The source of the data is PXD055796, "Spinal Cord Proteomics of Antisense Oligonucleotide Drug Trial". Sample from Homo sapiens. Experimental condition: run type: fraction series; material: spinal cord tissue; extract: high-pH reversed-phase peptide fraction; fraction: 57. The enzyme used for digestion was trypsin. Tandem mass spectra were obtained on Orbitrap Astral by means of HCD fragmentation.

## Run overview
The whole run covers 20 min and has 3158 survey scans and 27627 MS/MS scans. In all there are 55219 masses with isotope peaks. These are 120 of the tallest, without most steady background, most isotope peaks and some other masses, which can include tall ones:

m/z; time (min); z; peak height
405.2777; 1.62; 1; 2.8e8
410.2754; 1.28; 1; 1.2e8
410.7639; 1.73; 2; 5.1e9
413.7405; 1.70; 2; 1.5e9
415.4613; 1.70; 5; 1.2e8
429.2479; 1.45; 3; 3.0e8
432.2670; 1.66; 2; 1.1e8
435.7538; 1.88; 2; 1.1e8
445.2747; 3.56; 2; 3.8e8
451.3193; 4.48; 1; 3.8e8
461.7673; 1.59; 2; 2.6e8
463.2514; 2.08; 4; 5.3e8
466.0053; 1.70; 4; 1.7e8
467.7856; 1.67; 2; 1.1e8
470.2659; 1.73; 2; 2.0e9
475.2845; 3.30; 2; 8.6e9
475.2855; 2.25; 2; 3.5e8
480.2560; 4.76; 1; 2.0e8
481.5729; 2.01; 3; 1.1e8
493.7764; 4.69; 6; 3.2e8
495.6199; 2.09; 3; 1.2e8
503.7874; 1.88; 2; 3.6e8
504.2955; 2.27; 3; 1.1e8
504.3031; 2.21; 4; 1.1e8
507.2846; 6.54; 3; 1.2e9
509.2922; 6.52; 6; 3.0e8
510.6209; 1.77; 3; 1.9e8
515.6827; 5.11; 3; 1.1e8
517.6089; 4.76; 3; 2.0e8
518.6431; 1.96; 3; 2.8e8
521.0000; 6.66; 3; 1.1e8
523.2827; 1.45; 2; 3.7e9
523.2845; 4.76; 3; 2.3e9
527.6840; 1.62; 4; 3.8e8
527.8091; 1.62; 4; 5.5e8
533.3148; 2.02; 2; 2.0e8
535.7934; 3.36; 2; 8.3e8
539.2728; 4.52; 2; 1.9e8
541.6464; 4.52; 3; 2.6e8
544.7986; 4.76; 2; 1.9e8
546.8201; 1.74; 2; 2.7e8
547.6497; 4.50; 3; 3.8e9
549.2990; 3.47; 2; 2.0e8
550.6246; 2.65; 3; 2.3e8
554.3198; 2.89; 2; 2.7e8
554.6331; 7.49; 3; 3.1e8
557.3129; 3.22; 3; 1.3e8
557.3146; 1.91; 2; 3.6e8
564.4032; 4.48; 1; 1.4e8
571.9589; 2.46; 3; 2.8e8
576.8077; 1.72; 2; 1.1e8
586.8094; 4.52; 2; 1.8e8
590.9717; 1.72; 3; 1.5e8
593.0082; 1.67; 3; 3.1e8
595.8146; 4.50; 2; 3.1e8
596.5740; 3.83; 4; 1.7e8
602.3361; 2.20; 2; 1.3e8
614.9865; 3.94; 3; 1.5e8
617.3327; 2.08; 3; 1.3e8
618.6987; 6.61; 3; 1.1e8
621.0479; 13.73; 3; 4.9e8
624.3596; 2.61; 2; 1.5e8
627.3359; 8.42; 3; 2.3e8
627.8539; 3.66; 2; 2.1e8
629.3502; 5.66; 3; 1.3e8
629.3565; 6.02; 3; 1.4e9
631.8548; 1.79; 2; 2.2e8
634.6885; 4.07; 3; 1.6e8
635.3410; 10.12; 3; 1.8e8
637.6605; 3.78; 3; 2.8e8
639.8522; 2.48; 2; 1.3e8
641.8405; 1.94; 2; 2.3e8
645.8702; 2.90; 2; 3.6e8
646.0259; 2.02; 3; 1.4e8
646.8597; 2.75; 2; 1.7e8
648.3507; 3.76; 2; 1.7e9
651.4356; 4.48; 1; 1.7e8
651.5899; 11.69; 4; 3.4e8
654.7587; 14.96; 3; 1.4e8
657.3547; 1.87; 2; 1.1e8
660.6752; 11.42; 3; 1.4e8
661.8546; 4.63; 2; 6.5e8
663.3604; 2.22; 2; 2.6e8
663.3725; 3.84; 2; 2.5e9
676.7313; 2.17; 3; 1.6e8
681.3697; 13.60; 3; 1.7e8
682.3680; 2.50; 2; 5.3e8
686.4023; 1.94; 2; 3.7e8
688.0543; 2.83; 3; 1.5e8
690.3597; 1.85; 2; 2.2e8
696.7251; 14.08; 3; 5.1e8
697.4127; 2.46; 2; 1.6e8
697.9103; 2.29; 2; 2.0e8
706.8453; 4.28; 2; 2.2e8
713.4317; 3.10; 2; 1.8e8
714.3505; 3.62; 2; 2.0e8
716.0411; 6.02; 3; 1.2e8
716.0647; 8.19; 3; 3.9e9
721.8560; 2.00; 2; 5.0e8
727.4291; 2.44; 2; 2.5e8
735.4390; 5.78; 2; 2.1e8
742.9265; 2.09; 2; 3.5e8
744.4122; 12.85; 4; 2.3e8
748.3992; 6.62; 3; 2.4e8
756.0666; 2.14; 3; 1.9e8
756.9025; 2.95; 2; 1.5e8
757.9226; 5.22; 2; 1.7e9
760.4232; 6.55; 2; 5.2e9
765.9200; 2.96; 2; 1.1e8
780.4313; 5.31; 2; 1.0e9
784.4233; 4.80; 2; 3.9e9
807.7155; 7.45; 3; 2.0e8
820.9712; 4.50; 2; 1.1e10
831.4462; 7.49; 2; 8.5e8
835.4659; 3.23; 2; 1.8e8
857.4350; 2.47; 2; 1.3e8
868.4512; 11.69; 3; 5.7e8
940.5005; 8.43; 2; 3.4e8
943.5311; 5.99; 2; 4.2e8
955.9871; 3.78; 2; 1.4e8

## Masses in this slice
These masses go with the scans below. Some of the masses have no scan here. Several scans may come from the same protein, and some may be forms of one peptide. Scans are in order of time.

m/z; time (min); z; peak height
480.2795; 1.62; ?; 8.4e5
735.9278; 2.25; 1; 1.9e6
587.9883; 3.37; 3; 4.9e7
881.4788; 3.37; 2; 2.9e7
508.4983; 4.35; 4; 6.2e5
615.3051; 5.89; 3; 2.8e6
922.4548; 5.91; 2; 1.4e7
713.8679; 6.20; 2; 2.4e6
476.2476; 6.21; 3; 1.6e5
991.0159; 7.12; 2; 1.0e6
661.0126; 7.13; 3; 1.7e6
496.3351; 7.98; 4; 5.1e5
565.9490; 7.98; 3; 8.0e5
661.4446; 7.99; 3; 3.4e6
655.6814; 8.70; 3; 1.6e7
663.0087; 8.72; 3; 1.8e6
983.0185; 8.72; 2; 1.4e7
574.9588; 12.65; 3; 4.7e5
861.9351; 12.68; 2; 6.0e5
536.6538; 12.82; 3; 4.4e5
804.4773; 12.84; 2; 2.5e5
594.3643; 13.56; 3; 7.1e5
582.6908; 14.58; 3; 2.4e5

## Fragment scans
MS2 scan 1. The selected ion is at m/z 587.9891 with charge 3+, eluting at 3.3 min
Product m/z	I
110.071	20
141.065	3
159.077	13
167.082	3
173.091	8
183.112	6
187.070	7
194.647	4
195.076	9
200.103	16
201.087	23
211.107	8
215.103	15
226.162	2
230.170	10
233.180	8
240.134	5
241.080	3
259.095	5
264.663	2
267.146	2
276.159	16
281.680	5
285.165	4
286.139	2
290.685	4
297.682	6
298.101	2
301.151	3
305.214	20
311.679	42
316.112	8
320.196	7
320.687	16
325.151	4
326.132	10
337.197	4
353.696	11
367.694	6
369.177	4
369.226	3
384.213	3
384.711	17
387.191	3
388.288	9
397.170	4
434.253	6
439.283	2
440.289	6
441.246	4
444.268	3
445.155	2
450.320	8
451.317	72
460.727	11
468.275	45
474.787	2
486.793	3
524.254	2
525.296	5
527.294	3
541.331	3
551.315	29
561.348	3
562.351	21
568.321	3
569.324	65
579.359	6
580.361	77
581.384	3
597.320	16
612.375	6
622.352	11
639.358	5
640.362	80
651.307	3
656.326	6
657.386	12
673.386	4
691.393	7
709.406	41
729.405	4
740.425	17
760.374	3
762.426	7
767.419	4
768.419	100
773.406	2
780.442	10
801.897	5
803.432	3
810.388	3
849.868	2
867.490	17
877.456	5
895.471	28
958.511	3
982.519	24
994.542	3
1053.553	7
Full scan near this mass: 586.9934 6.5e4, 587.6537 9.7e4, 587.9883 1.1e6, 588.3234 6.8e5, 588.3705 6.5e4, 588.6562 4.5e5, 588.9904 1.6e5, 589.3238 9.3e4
Candidate: (tmtpro)-YTAQVDAEEK(tmtpro)
Est. probability: 0.99
Peaks accounted for: 159.077 [int. DA-CO]; 173.091 [int. TA]; 187.070 [int. DA]; 200.103 [int. AQ]; 201.087 [int. AE]; 215.103 [int. VD]; 226.162 [y1²⁺]; 281.680 [y2-H2O²⁺]; 286.139 [int. VDA]; 290.685 [y2²⁺]; 298.101 [int. DAE-H2O]; 301.151 [int. TAQ]; 305.214 [whole tag]; 316.112 [int. DAE]; 440.289 [a1]; 445.155 [int. DAEE]; 451.317 [y1]; 468.275 [b1]; 541.331 [a2]; 551.315 [b2-H2O]; 562.351 [y2-H2O]; 569.324 [b2]; 580.361 [y2]; 597.320 [y8²⁺]; 612.375 [a3]; 622.352 [b3-H2O]; 640.362 [b3]; 691.393 [y3-H2O]; 709.406 [y3]; 740.425 [a4]; 762.426 [y4-H2O]; 768.419 [b4]; 780.442 [y4]; 867.490 [b5]; 877.456 [y5-H2O]; 895.471 [y5]; 982.519 [b6]; 994.542 [y6]; 1053.553 [b7]

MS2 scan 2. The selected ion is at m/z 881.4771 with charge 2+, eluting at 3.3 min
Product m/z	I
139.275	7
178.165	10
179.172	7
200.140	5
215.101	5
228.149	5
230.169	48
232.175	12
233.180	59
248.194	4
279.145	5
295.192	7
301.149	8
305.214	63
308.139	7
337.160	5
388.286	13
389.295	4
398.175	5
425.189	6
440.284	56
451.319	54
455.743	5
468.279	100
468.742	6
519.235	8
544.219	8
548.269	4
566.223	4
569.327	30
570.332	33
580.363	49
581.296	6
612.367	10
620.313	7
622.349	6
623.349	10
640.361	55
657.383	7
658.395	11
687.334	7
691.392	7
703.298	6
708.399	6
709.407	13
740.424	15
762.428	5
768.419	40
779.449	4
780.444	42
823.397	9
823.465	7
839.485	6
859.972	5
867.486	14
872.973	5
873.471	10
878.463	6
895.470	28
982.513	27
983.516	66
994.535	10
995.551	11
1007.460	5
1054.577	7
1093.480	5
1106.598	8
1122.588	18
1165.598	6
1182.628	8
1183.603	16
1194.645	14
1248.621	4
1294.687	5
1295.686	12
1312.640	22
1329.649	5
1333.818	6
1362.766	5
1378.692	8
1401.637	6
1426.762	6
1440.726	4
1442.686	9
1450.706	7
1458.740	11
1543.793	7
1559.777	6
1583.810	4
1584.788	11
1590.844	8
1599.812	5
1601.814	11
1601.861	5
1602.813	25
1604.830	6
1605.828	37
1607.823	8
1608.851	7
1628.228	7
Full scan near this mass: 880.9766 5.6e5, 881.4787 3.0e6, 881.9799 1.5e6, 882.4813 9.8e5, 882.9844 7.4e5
The same neutral mass as scan 1, at another charge and at about the same time. Shared peaks include scan 1's b5, b6, y1, y2, y3, y4, y5 and y6.
Candidate: (tmtpro)-YTAQVDAEEK(tmtpro)
Est. probability: 0.99
Peaks accounted for: 301.149 [int. TAQ]; 305.214 [whole tag]; 440.284 [a1]; 451.319 [y1]; 468.279 [b1]; 569.327 [b2]; 580.363 [y2]; 612.367 [a3]; 622.349 [b3-H2O]; 640.361 [b3]; 691.392 [y3-H2O]; 709.407 [y3]; 740.424 [a4]; 762.428 [y4-H2O]; 768.419 [b4]; 780.444 [y4]; 867.486 [b5]; 872.973 [parent-NH3²⁺]; 873.471 [parent-NH3²⁺ isotope]; 895.470 [y5]; 982.513 [b6]; 994.535 [y6]; 1122.588 [y7]; 1294.687 [y9]

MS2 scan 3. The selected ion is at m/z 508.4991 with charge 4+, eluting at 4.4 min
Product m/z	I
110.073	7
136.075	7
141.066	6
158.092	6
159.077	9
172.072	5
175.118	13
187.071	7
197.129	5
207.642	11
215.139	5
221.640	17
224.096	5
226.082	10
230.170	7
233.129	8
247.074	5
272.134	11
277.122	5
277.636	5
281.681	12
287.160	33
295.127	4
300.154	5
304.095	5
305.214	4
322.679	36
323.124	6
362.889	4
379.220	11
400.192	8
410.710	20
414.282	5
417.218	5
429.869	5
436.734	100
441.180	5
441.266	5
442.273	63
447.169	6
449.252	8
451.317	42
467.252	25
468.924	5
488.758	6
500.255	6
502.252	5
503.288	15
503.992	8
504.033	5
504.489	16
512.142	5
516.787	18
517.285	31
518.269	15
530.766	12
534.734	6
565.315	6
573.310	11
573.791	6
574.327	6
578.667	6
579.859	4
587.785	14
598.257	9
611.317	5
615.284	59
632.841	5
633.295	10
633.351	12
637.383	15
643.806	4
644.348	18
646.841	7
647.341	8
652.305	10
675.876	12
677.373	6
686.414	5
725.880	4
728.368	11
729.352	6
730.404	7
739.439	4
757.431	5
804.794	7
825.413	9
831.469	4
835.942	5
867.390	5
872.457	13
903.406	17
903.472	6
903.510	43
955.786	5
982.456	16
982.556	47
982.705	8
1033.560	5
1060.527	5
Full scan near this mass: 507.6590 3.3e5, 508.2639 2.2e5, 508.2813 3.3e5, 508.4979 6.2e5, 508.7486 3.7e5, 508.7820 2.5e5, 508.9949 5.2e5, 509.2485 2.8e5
Candidate: (tmtpro)-HMALDMGNEID(-h2o)TQNR
Est. probability: 0.75
Also possible: (tmtpro)-HMALDMGNEIDT(-h2o)QNR 0.15
Peaks accounted for, assuming the first: 110.073 [imm. H]; 158.092 [y1-NH3]; 172.072 [int. GN]; 175.118 [y1]; 221.640 [b1²⁺]; 247.074 [int. DM]; 272.134 [y2-NH3]; 287.160 [b2²⁺]; 300.154 [int. ALD]; 304.095 [int. DMG]; 305.214 [whole tag]; 322.679 [b3²⁺]; 379.220 [b4²⁺]; 400.192 [y3-NH3]; 414.282 [a1]; 417.218 [y3]; 436.734 [b5²⁺]; 442.273 [b1]; 500.255 [y4-H2O]; 502.252 [b6²⁺]; 503.992 [parent-H2O⁴⁺]; 518.269 [y4]; 530.766 [b7²⁺]; 573.310 [b2]; 587.785 [b8²⁺]; 598.257 [y5-NH3]; 615.284 [y5]; 644.348 [b3]; 652.305 [b9²⁺]; 728.368 [y6]; 757.431 [b4]; 872.457 [b5]; 1060.527 [b7]

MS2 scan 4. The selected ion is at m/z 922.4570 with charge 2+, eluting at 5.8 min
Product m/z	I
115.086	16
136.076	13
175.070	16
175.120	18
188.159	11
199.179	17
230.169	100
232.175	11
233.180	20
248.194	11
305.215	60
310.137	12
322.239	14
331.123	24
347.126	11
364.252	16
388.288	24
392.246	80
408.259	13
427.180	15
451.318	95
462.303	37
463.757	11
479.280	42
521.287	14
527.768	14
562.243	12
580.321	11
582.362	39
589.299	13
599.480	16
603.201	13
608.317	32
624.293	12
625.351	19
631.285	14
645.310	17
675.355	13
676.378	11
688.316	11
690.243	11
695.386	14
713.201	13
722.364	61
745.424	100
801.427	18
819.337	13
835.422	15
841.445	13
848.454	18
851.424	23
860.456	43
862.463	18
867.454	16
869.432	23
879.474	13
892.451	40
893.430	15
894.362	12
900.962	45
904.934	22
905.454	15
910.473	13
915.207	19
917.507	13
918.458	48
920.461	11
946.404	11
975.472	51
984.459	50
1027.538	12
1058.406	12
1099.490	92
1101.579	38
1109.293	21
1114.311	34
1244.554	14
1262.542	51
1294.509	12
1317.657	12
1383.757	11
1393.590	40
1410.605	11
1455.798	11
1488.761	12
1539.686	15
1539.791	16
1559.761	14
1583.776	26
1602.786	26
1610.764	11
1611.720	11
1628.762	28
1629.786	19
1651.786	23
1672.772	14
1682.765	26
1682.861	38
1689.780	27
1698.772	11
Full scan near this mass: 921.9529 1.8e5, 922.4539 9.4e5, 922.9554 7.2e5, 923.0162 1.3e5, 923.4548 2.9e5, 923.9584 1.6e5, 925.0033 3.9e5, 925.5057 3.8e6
Candidate: (tmtpro)-SSENFDDYMK(tmtpro)
Est. probability: 0.99
Peaks accounted for: 136.076 [imm. Y]; 305.215 [whole tag]; 331.123 [int. SEN]; 364.252 [a1]; 392.246 [b1]; 451.318 [y1]; 479.280 [b2]; 580.321 [a3]; 582.362 [y2]; 608.317 [b3]; 722.364 [b4]; 745.424 [y3]; 851.424 [b5-H2O]; 860.456 [y4]; 869.432 [b5]; 975.472 [y5]; 984.459 [b6]; 1099.490 [b7]; 1244.554 [b8-H2O]; 1262.542 [b8]; 1393.590 [b9]

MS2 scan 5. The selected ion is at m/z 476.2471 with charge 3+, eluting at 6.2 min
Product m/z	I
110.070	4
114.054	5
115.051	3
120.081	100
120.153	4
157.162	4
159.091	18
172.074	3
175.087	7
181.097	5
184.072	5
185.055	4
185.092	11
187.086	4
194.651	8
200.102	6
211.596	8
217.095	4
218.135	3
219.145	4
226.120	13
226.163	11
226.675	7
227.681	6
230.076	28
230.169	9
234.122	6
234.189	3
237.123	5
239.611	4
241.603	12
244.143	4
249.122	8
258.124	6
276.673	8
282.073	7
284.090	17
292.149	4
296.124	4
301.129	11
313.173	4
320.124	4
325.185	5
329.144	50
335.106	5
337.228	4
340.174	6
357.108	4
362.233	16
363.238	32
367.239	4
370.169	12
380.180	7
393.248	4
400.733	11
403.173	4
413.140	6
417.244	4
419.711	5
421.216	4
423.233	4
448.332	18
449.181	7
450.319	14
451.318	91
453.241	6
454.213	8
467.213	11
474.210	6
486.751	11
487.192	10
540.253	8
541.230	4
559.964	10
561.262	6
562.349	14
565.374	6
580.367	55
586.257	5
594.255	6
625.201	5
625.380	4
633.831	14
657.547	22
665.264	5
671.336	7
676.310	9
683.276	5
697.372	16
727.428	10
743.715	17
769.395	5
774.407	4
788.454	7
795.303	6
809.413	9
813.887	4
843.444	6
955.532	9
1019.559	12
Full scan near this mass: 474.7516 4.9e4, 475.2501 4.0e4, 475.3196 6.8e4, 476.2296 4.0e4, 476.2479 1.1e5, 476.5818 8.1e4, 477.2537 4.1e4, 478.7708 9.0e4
Candidate: NDVAWNFEK(tmtpro)
Est. probability: 0.98
Peaks accounted for: 120.081 [imm. F]; 159.091 [imm. W]; 226.163 [y1²⁺]; 230.076 [b2]; 329.144 [b3]; 451.318 [y1]; 562.349 [y2-H2O]; 586.257 [b5]; 683.276 [b6-NH3]; 727.428 [y3]

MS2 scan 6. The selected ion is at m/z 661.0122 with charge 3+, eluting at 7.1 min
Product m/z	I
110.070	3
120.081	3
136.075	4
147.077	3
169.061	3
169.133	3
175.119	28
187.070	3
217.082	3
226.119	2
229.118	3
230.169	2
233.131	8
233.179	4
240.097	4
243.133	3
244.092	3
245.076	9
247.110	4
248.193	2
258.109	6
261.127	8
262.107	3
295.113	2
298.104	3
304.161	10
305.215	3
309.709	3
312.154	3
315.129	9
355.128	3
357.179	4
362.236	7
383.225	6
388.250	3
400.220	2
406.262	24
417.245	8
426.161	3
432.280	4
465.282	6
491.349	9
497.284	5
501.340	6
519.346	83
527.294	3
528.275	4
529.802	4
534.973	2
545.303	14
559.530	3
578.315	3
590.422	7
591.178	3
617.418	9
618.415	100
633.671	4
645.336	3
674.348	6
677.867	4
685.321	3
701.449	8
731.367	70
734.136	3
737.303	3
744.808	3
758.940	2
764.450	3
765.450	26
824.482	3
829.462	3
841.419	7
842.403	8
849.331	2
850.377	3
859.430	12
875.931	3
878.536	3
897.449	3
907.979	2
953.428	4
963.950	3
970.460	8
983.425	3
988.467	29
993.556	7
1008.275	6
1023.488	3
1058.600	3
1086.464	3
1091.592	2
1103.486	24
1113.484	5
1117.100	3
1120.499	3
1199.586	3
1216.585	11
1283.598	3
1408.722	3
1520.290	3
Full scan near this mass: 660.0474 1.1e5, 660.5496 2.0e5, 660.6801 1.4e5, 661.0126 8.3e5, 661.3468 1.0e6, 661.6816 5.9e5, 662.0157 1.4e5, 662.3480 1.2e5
Candidate: (tmtpro)-TLVM(ox)LDEQGEQLER
Est. probability: 0.99
Peaks accounted for: 169.061 [int. GE-H2O]; 175.119 [y1]; 187.070 [int. GE]; 217.082 [int. DE-CO]; 229.118 [int. LD]; 233.131 [int. M(ox)L-CO]; 240.097 [int. EQ-H2O]; 243.133 [int. LE]; 245.076 [int. DE]; 247.110 [int. VM(ox)]; 258.109 [int. EQ]; 261.127 [int. M(ox)L]; 304.161 [y2]; 305.215 [whole tag]; 315.129 [int. EQG]; 357.179 [y6-H2O²⁺]; 400.220 [y3-NH3]; 406.262 [b1]; 417.245 [y3]; 491.349 [a2]; 501.340 [b2-H2O]; 519.346 [b2]; 527.294 [y4-H2O]; 528.275 [y4-NH3]; 545.303 [y4]; 590.422 [a3]; 618.415 [b3]; 674.348 [y5]; 701.449 [b4-CH4SO]; 731.367 [y6]; 765.450 [b4]; 841.419 [y7-H2O]; 842.403 [y7-NH3]; 859.430 [y7]; 878.536 [b5]; 970.460 [y8-H2O]; 988.467 [y8]; 993.556 [b6]; 1058.600 [b7-CH4SO]; 1086.464 [y9-NH3]; 1103.486 [y9]; 1216.585 [y10]

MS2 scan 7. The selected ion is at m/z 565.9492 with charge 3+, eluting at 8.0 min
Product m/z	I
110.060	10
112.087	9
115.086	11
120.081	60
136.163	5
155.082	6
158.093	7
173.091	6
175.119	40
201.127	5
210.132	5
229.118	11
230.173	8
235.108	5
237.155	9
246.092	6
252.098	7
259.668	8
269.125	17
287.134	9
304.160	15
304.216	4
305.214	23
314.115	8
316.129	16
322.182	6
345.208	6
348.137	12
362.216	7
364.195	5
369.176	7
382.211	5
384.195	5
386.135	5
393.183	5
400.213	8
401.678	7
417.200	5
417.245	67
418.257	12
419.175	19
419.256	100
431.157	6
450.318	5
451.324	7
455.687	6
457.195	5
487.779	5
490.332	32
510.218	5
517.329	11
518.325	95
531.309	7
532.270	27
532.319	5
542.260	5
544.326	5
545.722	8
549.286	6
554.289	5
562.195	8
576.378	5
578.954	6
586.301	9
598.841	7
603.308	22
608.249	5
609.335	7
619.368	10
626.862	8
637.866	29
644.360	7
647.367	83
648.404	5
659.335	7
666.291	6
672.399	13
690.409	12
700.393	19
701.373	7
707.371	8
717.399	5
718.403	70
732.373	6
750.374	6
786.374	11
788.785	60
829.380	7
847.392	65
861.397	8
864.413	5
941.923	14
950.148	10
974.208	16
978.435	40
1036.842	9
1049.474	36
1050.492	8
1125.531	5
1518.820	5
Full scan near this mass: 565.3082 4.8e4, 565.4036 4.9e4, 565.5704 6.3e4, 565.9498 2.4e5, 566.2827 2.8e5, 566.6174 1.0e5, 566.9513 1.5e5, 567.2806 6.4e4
Candidate: (tmtpro)-NVEAMN(-nh3)FADIER
Est. probability: 0.75
Peaks accounted for: 112.087 [imm. R-NH3]; 120.081 [imm. F]; 158.093 [y1-NH3]; 175.119 [y1]; 229.118 [int. VE]; 287.134 [y2-NH3]; 304.160 [y2]; 305.214 [whole tag]; 316.129 [int. N(-nh3)FA]; 417.245 [y3]; 419.256 [b1]; 431.157 [int. N(-nh3)FAD]; 490.332 [a2]; 518.325 [b2]; 532.270 [y4]; 603.308 [y5]; 619.368 [a3]; 647.367 [b3]; 690.409 [a4]; 700.393 [b4-H2O]; 701.373 [b4-NH3]; 718.403 [b4]; 732.373 [y6-H2O]; 750.374 [y6]; 829.380 [y7-H2O]; 847.392 [y7]; 978.435 [y8]; 1049.474 [y9]

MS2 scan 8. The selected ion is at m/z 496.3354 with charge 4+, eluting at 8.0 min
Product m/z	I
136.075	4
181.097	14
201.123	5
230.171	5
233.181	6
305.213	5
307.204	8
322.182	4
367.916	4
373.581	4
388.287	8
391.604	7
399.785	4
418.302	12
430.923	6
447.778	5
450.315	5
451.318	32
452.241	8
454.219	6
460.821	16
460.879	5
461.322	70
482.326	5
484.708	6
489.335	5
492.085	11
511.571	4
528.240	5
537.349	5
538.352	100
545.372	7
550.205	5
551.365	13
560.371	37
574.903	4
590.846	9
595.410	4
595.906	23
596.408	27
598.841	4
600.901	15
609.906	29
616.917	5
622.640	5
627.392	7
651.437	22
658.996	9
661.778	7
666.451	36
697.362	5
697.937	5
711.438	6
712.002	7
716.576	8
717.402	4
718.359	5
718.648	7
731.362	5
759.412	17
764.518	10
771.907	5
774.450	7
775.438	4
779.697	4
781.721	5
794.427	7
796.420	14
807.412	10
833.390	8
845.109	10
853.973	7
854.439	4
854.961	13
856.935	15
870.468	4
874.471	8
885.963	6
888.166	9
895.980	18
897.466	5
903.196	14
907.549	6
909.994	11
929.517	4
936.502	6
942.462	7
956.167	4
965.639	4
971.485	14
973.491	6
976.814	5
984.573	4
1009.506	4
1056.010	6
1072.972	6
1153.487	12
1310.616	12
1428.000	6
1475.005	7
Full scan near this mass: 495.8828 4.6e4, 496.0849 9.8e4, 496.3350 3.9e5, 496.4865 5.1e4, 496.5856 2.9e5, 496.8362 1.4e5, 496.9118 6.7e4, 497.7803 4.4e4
Candidate: (tmtpro)-LAK(tmtpro)PTVIISK(tmtpro)
Est. probability: 0.99
Peaks accounted for: 305.213 [whole tag]; 418.302 [b1]; 451.318 [y1]; 461.322 [b3²⁺]; 489.335 [b2]; 492.085 [parent-NH3⁴⁺]; 538.352 [y2]; 551.365 [b5-H2O²⁺]; 560.371 [b5²⁺]; 600.901 [b6-H2O²⁺]; 609.906 [b6²⁺]; 651.437 [y3]; 666.451 [b7²⁺]; 764.518 [y4]

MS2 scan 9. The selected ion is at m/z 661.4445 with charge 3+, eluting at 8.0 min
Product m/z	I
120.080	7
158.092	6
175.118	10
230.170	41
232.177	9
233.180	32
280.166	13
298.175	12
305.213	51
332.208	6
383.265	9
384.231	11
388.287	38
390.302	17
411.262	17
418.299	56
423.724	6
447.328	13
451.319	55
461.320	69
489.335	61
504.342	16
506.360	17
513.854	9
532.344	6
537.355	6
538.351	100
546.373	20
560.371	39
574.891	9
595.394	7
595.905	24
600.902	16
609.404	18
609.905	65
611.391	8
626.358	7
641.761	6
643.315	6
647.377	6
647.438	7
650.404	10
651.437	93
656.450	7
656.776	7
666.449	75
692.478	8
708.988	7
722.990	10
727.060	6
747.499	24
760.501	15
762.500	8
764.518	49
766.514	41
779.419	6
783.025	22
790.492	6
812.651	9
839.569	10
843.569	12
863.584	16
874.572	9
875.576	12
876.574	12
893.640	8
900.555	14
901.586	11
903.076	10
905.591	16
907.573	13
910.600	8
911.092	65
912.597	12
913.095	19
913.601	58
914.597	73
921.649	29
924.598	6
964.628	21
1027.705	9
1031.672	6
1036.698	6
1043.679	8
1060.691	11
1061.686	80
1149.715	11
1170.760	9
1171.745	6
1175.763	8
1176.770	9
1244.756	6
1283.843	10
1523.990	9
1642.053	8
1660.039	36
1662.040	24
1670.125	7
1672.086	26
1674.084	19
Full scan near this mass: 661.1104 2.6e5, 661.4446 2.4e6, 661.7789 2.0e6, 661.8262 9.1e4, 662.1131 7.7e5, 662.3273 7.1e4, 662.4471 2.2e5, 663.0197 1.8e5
The same neutral mass as scan 8, in a different charge state and at about the same time. Recurring here: that scan's b3²⁺, b5²⁺, b6²⁺, b7²⁺, y1, y2, y3 and y4.
Candidate: (tmtpro)-LAK(tmtpro)PTVIISK(tmtpro)
Est. probability: 0.99
Peaks accounted for: 280.166 [int. PTV-H2O]; 298.175 [int. PTV]; 305.213 [whole tag]; 390.302 [a1]; 411.262 [int. PTVI]; 418.299 [b1]; 451.319 [y1]; 461.320 [b3²⁺]; 489.335 [b2]; 504.342 [int. AK(tmtpro)]; 538.351 [y2]; 560.371 [b5²⁺]; 600.902 [b6-H2O²⁺]; 609.905 [b6²⁺]; 651.437 [y3]; 666.449 [b7²⁺]; 722.990 [b8²⁺]; 747.499 [y8²⁺]; 764.518 [y4]; 766.514 [b9²⁺]; 783.025 [y9²⁺]; 863.584 [y5]; 893.640 [a3]; 964.628 [y6]; 1043.679 [y7-H2O]; 1061.686 [y7]

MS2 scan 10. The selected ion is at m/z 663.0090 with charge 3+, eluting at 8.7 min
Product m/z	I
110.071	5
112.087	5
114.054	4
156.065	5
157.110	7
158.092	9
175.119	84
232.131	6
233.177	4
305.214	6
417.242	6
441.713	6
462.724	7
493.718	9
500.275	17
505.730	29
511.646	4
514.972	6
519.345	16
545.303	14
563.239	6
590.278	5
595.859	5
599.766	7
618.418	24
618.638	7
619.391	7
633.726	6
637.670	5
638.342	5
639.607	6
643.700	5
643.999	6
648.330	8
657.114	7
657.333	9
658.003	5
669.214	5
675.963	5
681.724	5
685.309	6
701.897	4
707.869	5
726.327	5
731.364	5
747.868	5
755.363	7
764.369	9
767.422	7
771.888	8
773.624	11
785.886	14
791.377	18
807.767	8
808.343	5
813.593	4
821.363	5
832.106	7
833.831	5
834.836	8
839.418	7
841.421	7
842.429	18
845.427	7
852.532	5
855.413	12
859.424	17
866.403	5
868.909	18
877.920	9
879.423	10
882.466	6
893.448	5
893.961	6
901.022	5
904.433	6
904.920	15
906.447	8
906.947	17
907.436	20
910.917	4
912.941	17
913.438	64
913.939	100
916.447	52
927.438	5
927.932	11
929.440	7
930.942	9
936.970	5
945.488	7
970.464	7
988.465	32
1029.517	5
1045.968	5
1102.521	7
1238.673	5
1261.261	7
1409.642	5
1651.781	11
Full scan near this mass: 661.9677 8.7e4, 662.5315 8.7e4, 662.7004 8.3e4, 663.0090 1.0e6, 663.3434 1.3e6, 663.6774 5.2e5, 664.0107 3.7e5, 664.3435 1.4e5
Compared with scan 6, this peptide measures about 5.99 Da heavier. Shared peaks include scan 6's b2, b3, y1, y3, y4, y6, y7 and y8.
Candidate: (tmtpro)-TLVMLDEQGEQLER with a sodium ion in place of a proton (+21.982 Da) (unlocalised)
Est. probability: 0.90
Peaks accounted for: 112.087 [imm. R-NH3]; 157.110 [y1-H2O]; 158.092 [y1-NH3]; 175.119 [y1]; 305.214 [whole tag]; 417.242 [y3]; 519.345 [b2]; 545.303 [y4]; 563.239 [y9²⁺]; 618.418 [b3]; 657.333 [parent-NH3³⁺]; 685.309 [y11²⁺]; 726.327 [y12-NH3²⁺]; 731.364 [y6]; 791.377 [y13²⁺]; 841.421 [y7-H2O]; 859.424 [y7]; 970.464 [y8-H2O]; 988.465 [y8]

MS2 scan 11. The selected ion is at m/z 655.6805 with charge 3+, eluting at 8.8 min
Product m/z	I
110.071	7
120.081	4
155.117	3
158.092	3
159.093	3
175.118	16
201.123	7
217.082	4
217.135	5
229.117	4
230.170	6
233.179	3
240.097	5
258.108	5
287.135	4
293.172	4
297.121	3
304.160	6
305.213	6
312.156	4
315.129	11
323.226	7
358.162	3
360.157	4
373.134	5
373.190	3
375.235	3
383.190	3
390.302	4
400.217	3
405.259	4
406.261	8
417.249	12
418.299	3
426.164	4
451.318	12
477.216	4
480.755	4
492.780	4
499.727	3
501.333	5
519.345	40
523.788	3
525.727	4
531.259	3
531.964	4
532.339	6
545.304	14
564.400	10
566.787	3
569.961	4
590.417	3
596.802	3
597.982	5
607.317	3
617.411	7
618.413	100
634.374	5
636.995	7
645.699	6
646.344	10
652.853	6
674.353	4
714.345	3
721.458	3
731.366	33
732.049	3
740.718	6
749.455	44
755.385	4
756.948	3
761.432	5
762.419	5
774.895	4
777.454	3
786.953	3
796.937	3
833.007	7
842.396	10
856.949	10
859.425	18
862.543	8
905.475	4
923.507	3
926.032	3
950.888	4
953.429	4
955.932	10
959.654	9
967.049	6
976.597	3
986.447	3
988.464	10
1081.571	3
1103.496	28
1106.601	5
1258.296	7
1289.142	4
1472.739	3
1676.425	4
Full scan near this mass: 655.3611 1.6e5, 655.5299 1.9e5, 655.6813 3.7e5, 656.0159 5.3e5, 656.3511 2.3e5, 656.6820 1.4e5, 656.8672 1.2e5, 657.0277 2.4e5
Relative to scan 6, the neutral mass is about 16.00 Da lighter. Shared peaks include that scan's y2, y3, y4, y5, y6, y7, y8 and y9. Shifted by that mass: scan 6's b4 to 749.455, b5 to 862.543.
Candidate: (tmtpro)-TLVMLDEQGEQLER
Est. probability: 0.99
Peaks accounted for: 158.092 [y1-NH3]; 175.118 [y1]; 201.123 [int. LD-CO]; 229.117 [int. LD]; 240.097 [int. EQ-H2O]; 258.108 [int. EQ]; 287.135 [y2-NH3]; 297.121 [int. EQG-H2O]; 304.160 [y2]; 305.213 [whole tag]; 315.129 [int. EQG]; 358.162 [int. LDE]; 360.157 [int. MLD]; 373.134 [int. DEQ]; 400.217 [y3-NH3]; 406.261 [b1]; 417.249 [y3]; 501.333 [b2-H2O]; 519.345 [b2]; 545.304 [y4]; 590.417 [a3]; 618.413 [b3]; 674.353 [y5]; 714.345 [y6-NH3]; 721.458 [a4]; 731.366 [y6]; 749.455 [b4]; 842.396 [y7-NH3]; 859.425 [y7]; 862.543 [b5]; 988.464 [y8]; 1103.496 [y9]; 1106.601 [b7]

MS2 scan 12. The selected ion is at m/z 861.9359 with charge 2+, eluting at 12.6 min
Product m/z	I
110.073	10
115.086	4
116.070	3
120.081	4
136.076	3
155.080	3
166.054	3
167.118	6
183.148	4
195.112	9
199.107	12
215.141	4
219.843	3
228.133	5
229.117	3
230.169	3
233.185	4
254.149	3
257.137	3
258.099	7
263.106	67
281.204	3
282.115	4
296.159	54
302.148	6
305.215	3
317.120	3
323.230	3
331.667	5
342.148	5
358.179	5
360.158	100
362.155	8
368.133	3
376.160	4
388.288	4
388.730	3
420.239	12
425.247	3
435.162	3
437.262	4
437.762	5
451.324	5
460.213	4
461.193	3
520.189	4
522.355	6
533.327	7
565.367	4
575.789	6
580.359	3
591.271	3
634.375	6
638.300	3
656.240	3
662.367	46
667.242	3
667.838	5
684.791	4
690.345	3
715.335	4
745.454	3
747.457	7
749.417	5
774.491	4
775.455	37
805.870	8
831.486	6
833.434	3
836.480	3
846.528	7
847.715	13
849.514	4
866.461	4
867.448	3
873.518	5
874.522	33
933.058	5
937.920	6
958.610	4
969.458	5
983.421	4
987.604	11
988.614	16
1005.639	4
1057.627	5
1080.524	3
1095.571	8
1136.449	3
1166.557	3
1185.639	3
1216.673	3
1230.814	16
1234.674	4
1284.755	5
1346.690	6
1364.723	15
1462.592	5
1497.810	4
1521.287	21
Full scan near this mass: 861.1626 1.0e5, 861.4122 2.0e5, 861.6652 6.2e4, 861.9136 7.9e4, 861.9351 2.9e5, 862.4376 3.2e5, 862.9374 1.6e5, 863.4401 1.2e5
Candidate: (tmtpro)-DLEIVLC(cam)SEPPM(ox)
Est. probability: 0.99
Peaks accounted for: 166.054 [y1]; 199.107 [y2-CH4SO]; 263.106 [y2]; 296.159 [y3-CH4SO]; 305.215 [whole tag]; 342.148 [y3-H2O]; 360.158 [y3]; 420.239 [b1]; 533.327 [b2]; 634.375 [a3]; 662.367 [b3]; 747.457 [a4]; 775.455 [b4]; 846.528 [a5]; 874.522 [b5]; 987.604 [b6]; 1216.673 [b8-H2O]; 1234.674 [b8]

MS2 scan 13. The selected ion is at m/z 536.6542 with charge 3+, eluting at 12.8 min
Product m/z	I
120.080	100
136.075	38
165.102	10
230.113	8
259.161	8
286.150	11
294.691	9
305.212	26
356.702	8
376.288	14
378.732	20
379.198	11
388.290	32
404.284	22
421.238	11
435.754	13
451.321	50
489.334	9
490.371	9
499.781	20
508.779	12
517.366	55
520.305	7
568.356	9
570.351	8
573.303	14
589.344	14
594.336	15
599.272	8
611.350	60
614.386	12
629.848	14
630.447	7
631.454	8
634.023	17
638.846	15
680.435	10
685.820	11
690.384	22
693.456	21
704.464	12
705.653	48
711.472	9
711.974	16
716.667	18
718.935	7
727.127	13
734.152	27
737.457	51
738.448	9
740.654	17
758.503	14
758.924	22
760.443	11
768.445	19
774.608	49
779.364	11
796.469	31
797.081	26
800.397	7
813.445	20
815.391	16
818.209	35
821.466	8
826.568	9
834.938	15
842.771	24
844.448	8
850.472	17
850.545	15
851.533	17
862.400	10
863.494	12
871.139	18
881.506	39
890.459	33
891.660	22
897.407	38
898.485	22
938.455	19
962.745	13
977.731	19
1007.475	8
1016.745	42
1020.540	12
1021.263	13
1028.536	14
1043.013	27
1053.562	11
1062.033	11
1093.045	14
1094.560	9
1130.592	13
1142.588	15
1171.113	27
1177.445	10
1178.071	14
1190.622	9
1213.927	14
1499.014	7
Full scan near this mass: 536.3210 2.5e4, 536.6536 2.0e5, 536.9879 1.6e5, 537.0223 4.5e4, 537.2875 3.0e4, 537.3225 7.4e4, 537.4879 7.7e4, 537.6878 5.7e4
Candidate: (tmtpro)-VLYGLFC(cam)K(tmtpro)
Est. probability: 0.99
Peaks accounted for: 120.080 [imm. F]; 136.075 [imm. Y]; 376.288 [a1]; 404.284 [b1]; 451.321 [y1]; 517.366 [b2]; 594.336 [y7-NH3²⁺]; 611.350 [y2]; 680.435 [b3]; 737.457 [b4]; 850.545 [b5]

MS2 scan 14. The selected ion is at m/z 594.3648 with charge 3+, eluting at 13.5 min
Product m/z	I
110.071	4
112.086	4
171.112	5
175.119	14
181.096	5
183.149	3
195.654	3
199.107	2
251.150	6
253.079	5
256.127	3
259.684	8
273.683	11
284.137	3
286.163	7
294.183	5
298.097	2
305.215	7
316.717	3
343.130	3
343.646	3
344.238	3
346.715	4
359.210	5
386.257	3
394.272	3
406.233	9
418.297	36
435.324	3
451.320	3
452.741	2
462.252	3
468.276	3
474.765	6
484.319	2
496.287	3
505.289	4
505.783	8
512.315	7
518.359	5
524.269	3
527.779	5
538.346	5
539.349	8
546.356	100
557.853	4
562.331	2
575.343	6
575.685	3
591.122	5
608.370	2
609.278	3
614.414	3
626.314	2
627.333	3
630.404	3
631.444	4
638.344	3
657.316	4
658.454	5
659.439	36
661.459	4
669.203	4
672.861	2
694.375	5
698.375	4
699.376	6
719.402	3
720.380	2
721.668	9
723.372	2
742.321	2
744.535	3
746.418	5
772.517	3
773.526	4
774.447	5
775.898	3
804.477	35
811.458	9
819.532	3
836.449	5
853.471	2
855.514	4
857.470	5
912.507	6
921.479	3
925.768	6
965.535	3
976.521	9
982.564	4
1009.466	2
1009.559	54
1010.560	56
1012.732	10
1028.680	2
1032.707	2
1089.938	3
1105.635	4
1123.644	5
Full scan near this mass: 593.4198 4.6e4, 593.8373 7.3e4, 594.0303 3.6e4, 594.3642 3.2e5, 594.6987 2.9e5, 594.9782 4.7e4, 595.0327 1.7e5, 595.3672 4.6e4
Candidate: (tmtpro)-LQIIPTLC(cam)HLLR
Est. probability: 0.99
Peaks accounted for: 110.071 [imm. H]; 112.086 [imm. R-NH3]; 171.112 [int. PT-CO]; 175.119 [y1]; 181.096 [int. PT-H2O]; 199.107 [int. PT]; 251.150 [int. HL]; 298.097 [int. C(cam)H]; 305.215 [whole tag]; 406.233 [y6²⁺]; 418.297 [b1]; 518.359 [a2]; 538.346 [y4]; 546.356 [b2]; 609.278 [int. PTLC(cam)H]; 631.444 [a3]; 659.439 [b3]; 698.375 [y5]; 772.517 [b4]; 811.458 [y6]; 912.507 [y7]; 1009.559 [y8]; 1010.560 [y8 isotope]

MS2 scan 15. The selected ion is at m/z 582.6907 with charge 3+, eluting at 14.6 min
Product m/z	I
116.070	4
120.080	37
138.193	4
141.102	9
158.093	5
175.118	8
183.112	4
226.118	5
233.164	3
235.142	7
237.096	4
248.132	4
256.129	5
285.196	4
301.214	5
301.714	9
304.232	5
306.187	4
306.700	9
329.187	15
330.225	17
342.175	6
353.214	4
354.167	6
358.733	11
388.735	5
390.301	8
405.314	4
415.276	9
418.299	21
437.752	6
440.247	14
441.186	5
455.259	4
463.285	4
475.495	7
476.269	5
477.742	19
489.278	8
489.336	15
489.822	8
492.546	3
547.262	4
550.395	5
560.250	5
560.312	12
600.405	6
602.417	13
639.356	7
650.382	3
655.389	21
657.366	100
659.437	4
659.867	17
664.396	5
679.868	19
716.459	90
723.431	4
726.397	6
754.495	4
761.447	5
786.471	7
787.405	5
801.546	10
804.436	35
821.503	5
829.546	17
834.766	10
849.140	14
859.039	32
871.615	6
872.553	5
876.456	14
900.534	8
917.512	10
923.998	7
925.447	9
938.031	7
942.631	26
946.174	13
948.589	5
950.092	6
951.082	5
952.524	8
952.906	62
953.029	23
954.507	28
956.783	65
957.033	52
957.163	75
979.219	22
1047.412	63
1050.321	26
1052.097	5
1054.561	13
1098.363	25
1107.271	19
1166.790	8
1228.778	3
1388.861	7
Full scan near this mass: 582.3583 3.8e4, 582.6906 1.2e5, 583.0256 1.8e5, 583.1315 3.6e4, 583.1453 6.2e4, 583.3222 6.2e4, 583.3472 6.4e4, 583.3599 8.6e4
Candidate: (tmtpro)-IALGGLLFPASNLR
Est. probability: 0.99
Peaks accounted for: 120.080 [imm. F]; 158.093 [y1-NH3]; 175.118 [y1]; 256.129 [int. PAS]; 329.187 [y6²⁺]; 390.301 [a1]; 418.299 [b1]; 489.278 [y4]; 489.336 [b2]; 560.312 [y5]; 602.417 [b3]; 639.356 [y6-H2O]; 657.366 [y6]; 659.437 [b4]; 716.459 [b5]; 787.405 [y7-NH3]; 801.546 [a6]; 804.436 [y7]; 829.546 [b6]; 917.512 [y8]; 942.631 [b7]

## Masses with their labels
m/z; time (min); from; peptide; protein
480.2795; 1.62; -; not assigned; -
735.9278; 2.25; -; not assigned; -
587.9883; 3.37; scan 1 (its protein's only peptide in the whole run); (tmtpro)-YTAQVDAEEK(tmtpro); ATP5PD (rests on one peptide)
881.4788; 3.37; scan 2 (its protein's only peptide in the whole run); (tmtpro)-YTAQVDAEEK(tmtpro); ATP5PD (rests on one peptide)
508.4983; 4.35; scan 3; (tmtpro)-HMALDMGNEID(-h2o)TQNR (site uncertain); SNAP25
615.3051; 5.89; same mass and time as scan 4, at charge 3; (tmtpro)-SSENFDDYMK(tmtpro); PMP2 (or a close relative)
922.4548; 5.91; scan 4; (tmtpro)-SSENFDDYMK(tmtpro); PMP2 (or a close relative)
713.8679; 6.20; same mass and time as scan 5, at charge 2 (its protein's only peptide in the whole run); NDVAWNFEK(tmtpro); GPX1 (rests on one peptide)
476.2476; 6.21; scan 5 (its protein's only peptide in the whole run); NDVAWNFEK(tmtpro); GPX1 (rests on one peptide)
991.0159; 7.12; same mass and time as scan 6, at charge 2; (tmtpro)-TLVM(ox)LDEQGEQLER; SNAP25
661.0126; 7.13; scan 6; (tmtpro)-TLVM(ox)LDEQGEQLER; SNAP25
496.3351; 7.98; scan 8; (tmtpro)-LAK(tmtpro)PTVIISK(tmtpro); PMP2
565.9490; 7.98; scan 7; (tmtpro)-NVEAMN(-nh3)FADIER (uncertain); DLST, if the peptide is right
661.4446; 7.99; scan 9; (tmtpro)-LAK(tmtpro)PTVIISK(tmtpro); PMP2
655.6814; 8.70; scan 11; (tmtpro)-TLVMLDEQGEQLER; SNAP25
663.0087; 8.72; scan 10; (tmtpro)-TLVMLDEQGEQLER + a sodium ion in place of a proton (+21.982 Da) (site open); SNAP25
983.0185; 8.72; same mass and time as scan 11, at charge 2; (tmtpro)-TLVMLDEQGEQLER; SNAP25
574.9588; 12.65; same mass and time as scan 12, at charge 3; (tmtpro)-DLEIVLC(cam)SEPPM(ox); CALB2
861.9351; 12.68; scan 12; (tmtpro)-DLEIVLC(cam)SEPPM(ox); CALB2
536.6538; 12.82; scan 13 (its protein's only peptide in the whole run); (tmtpro)-VLYGLFC(cam)K(tmtpro); PARVG (rests on one peptide)
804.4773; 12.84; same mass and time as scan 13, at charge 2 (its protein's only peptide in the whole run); (tmtpro)-VLYGLFC(cam)K(tmtpro); PARVG (rests on one peptide)
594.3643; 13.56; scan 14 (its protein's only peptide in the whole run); (tmtpro)-LQIIPTLC(cam)HLLR; GSDME (rests on one peptide)
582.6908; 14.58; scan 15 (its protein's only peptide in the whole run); (tmtpro)-IALGGLLFPASNLR; SHBG (rests on one peptide)

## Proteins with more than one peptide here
- Scans 3, 6, 10 and 11: 2 peptides of Synaptosomal-associated protein 25 (SNAP25, P60880). These scans cover residues 46-59 and 162-176 of its 206 residues.
- Scans 4, 8 and 9: 2 peptides of Myelin P2 protein (PMP2, P02689). These scans cover residues 13-22 and 36-45 of its 132 residues. 1 of the peptides could also come from a close relative.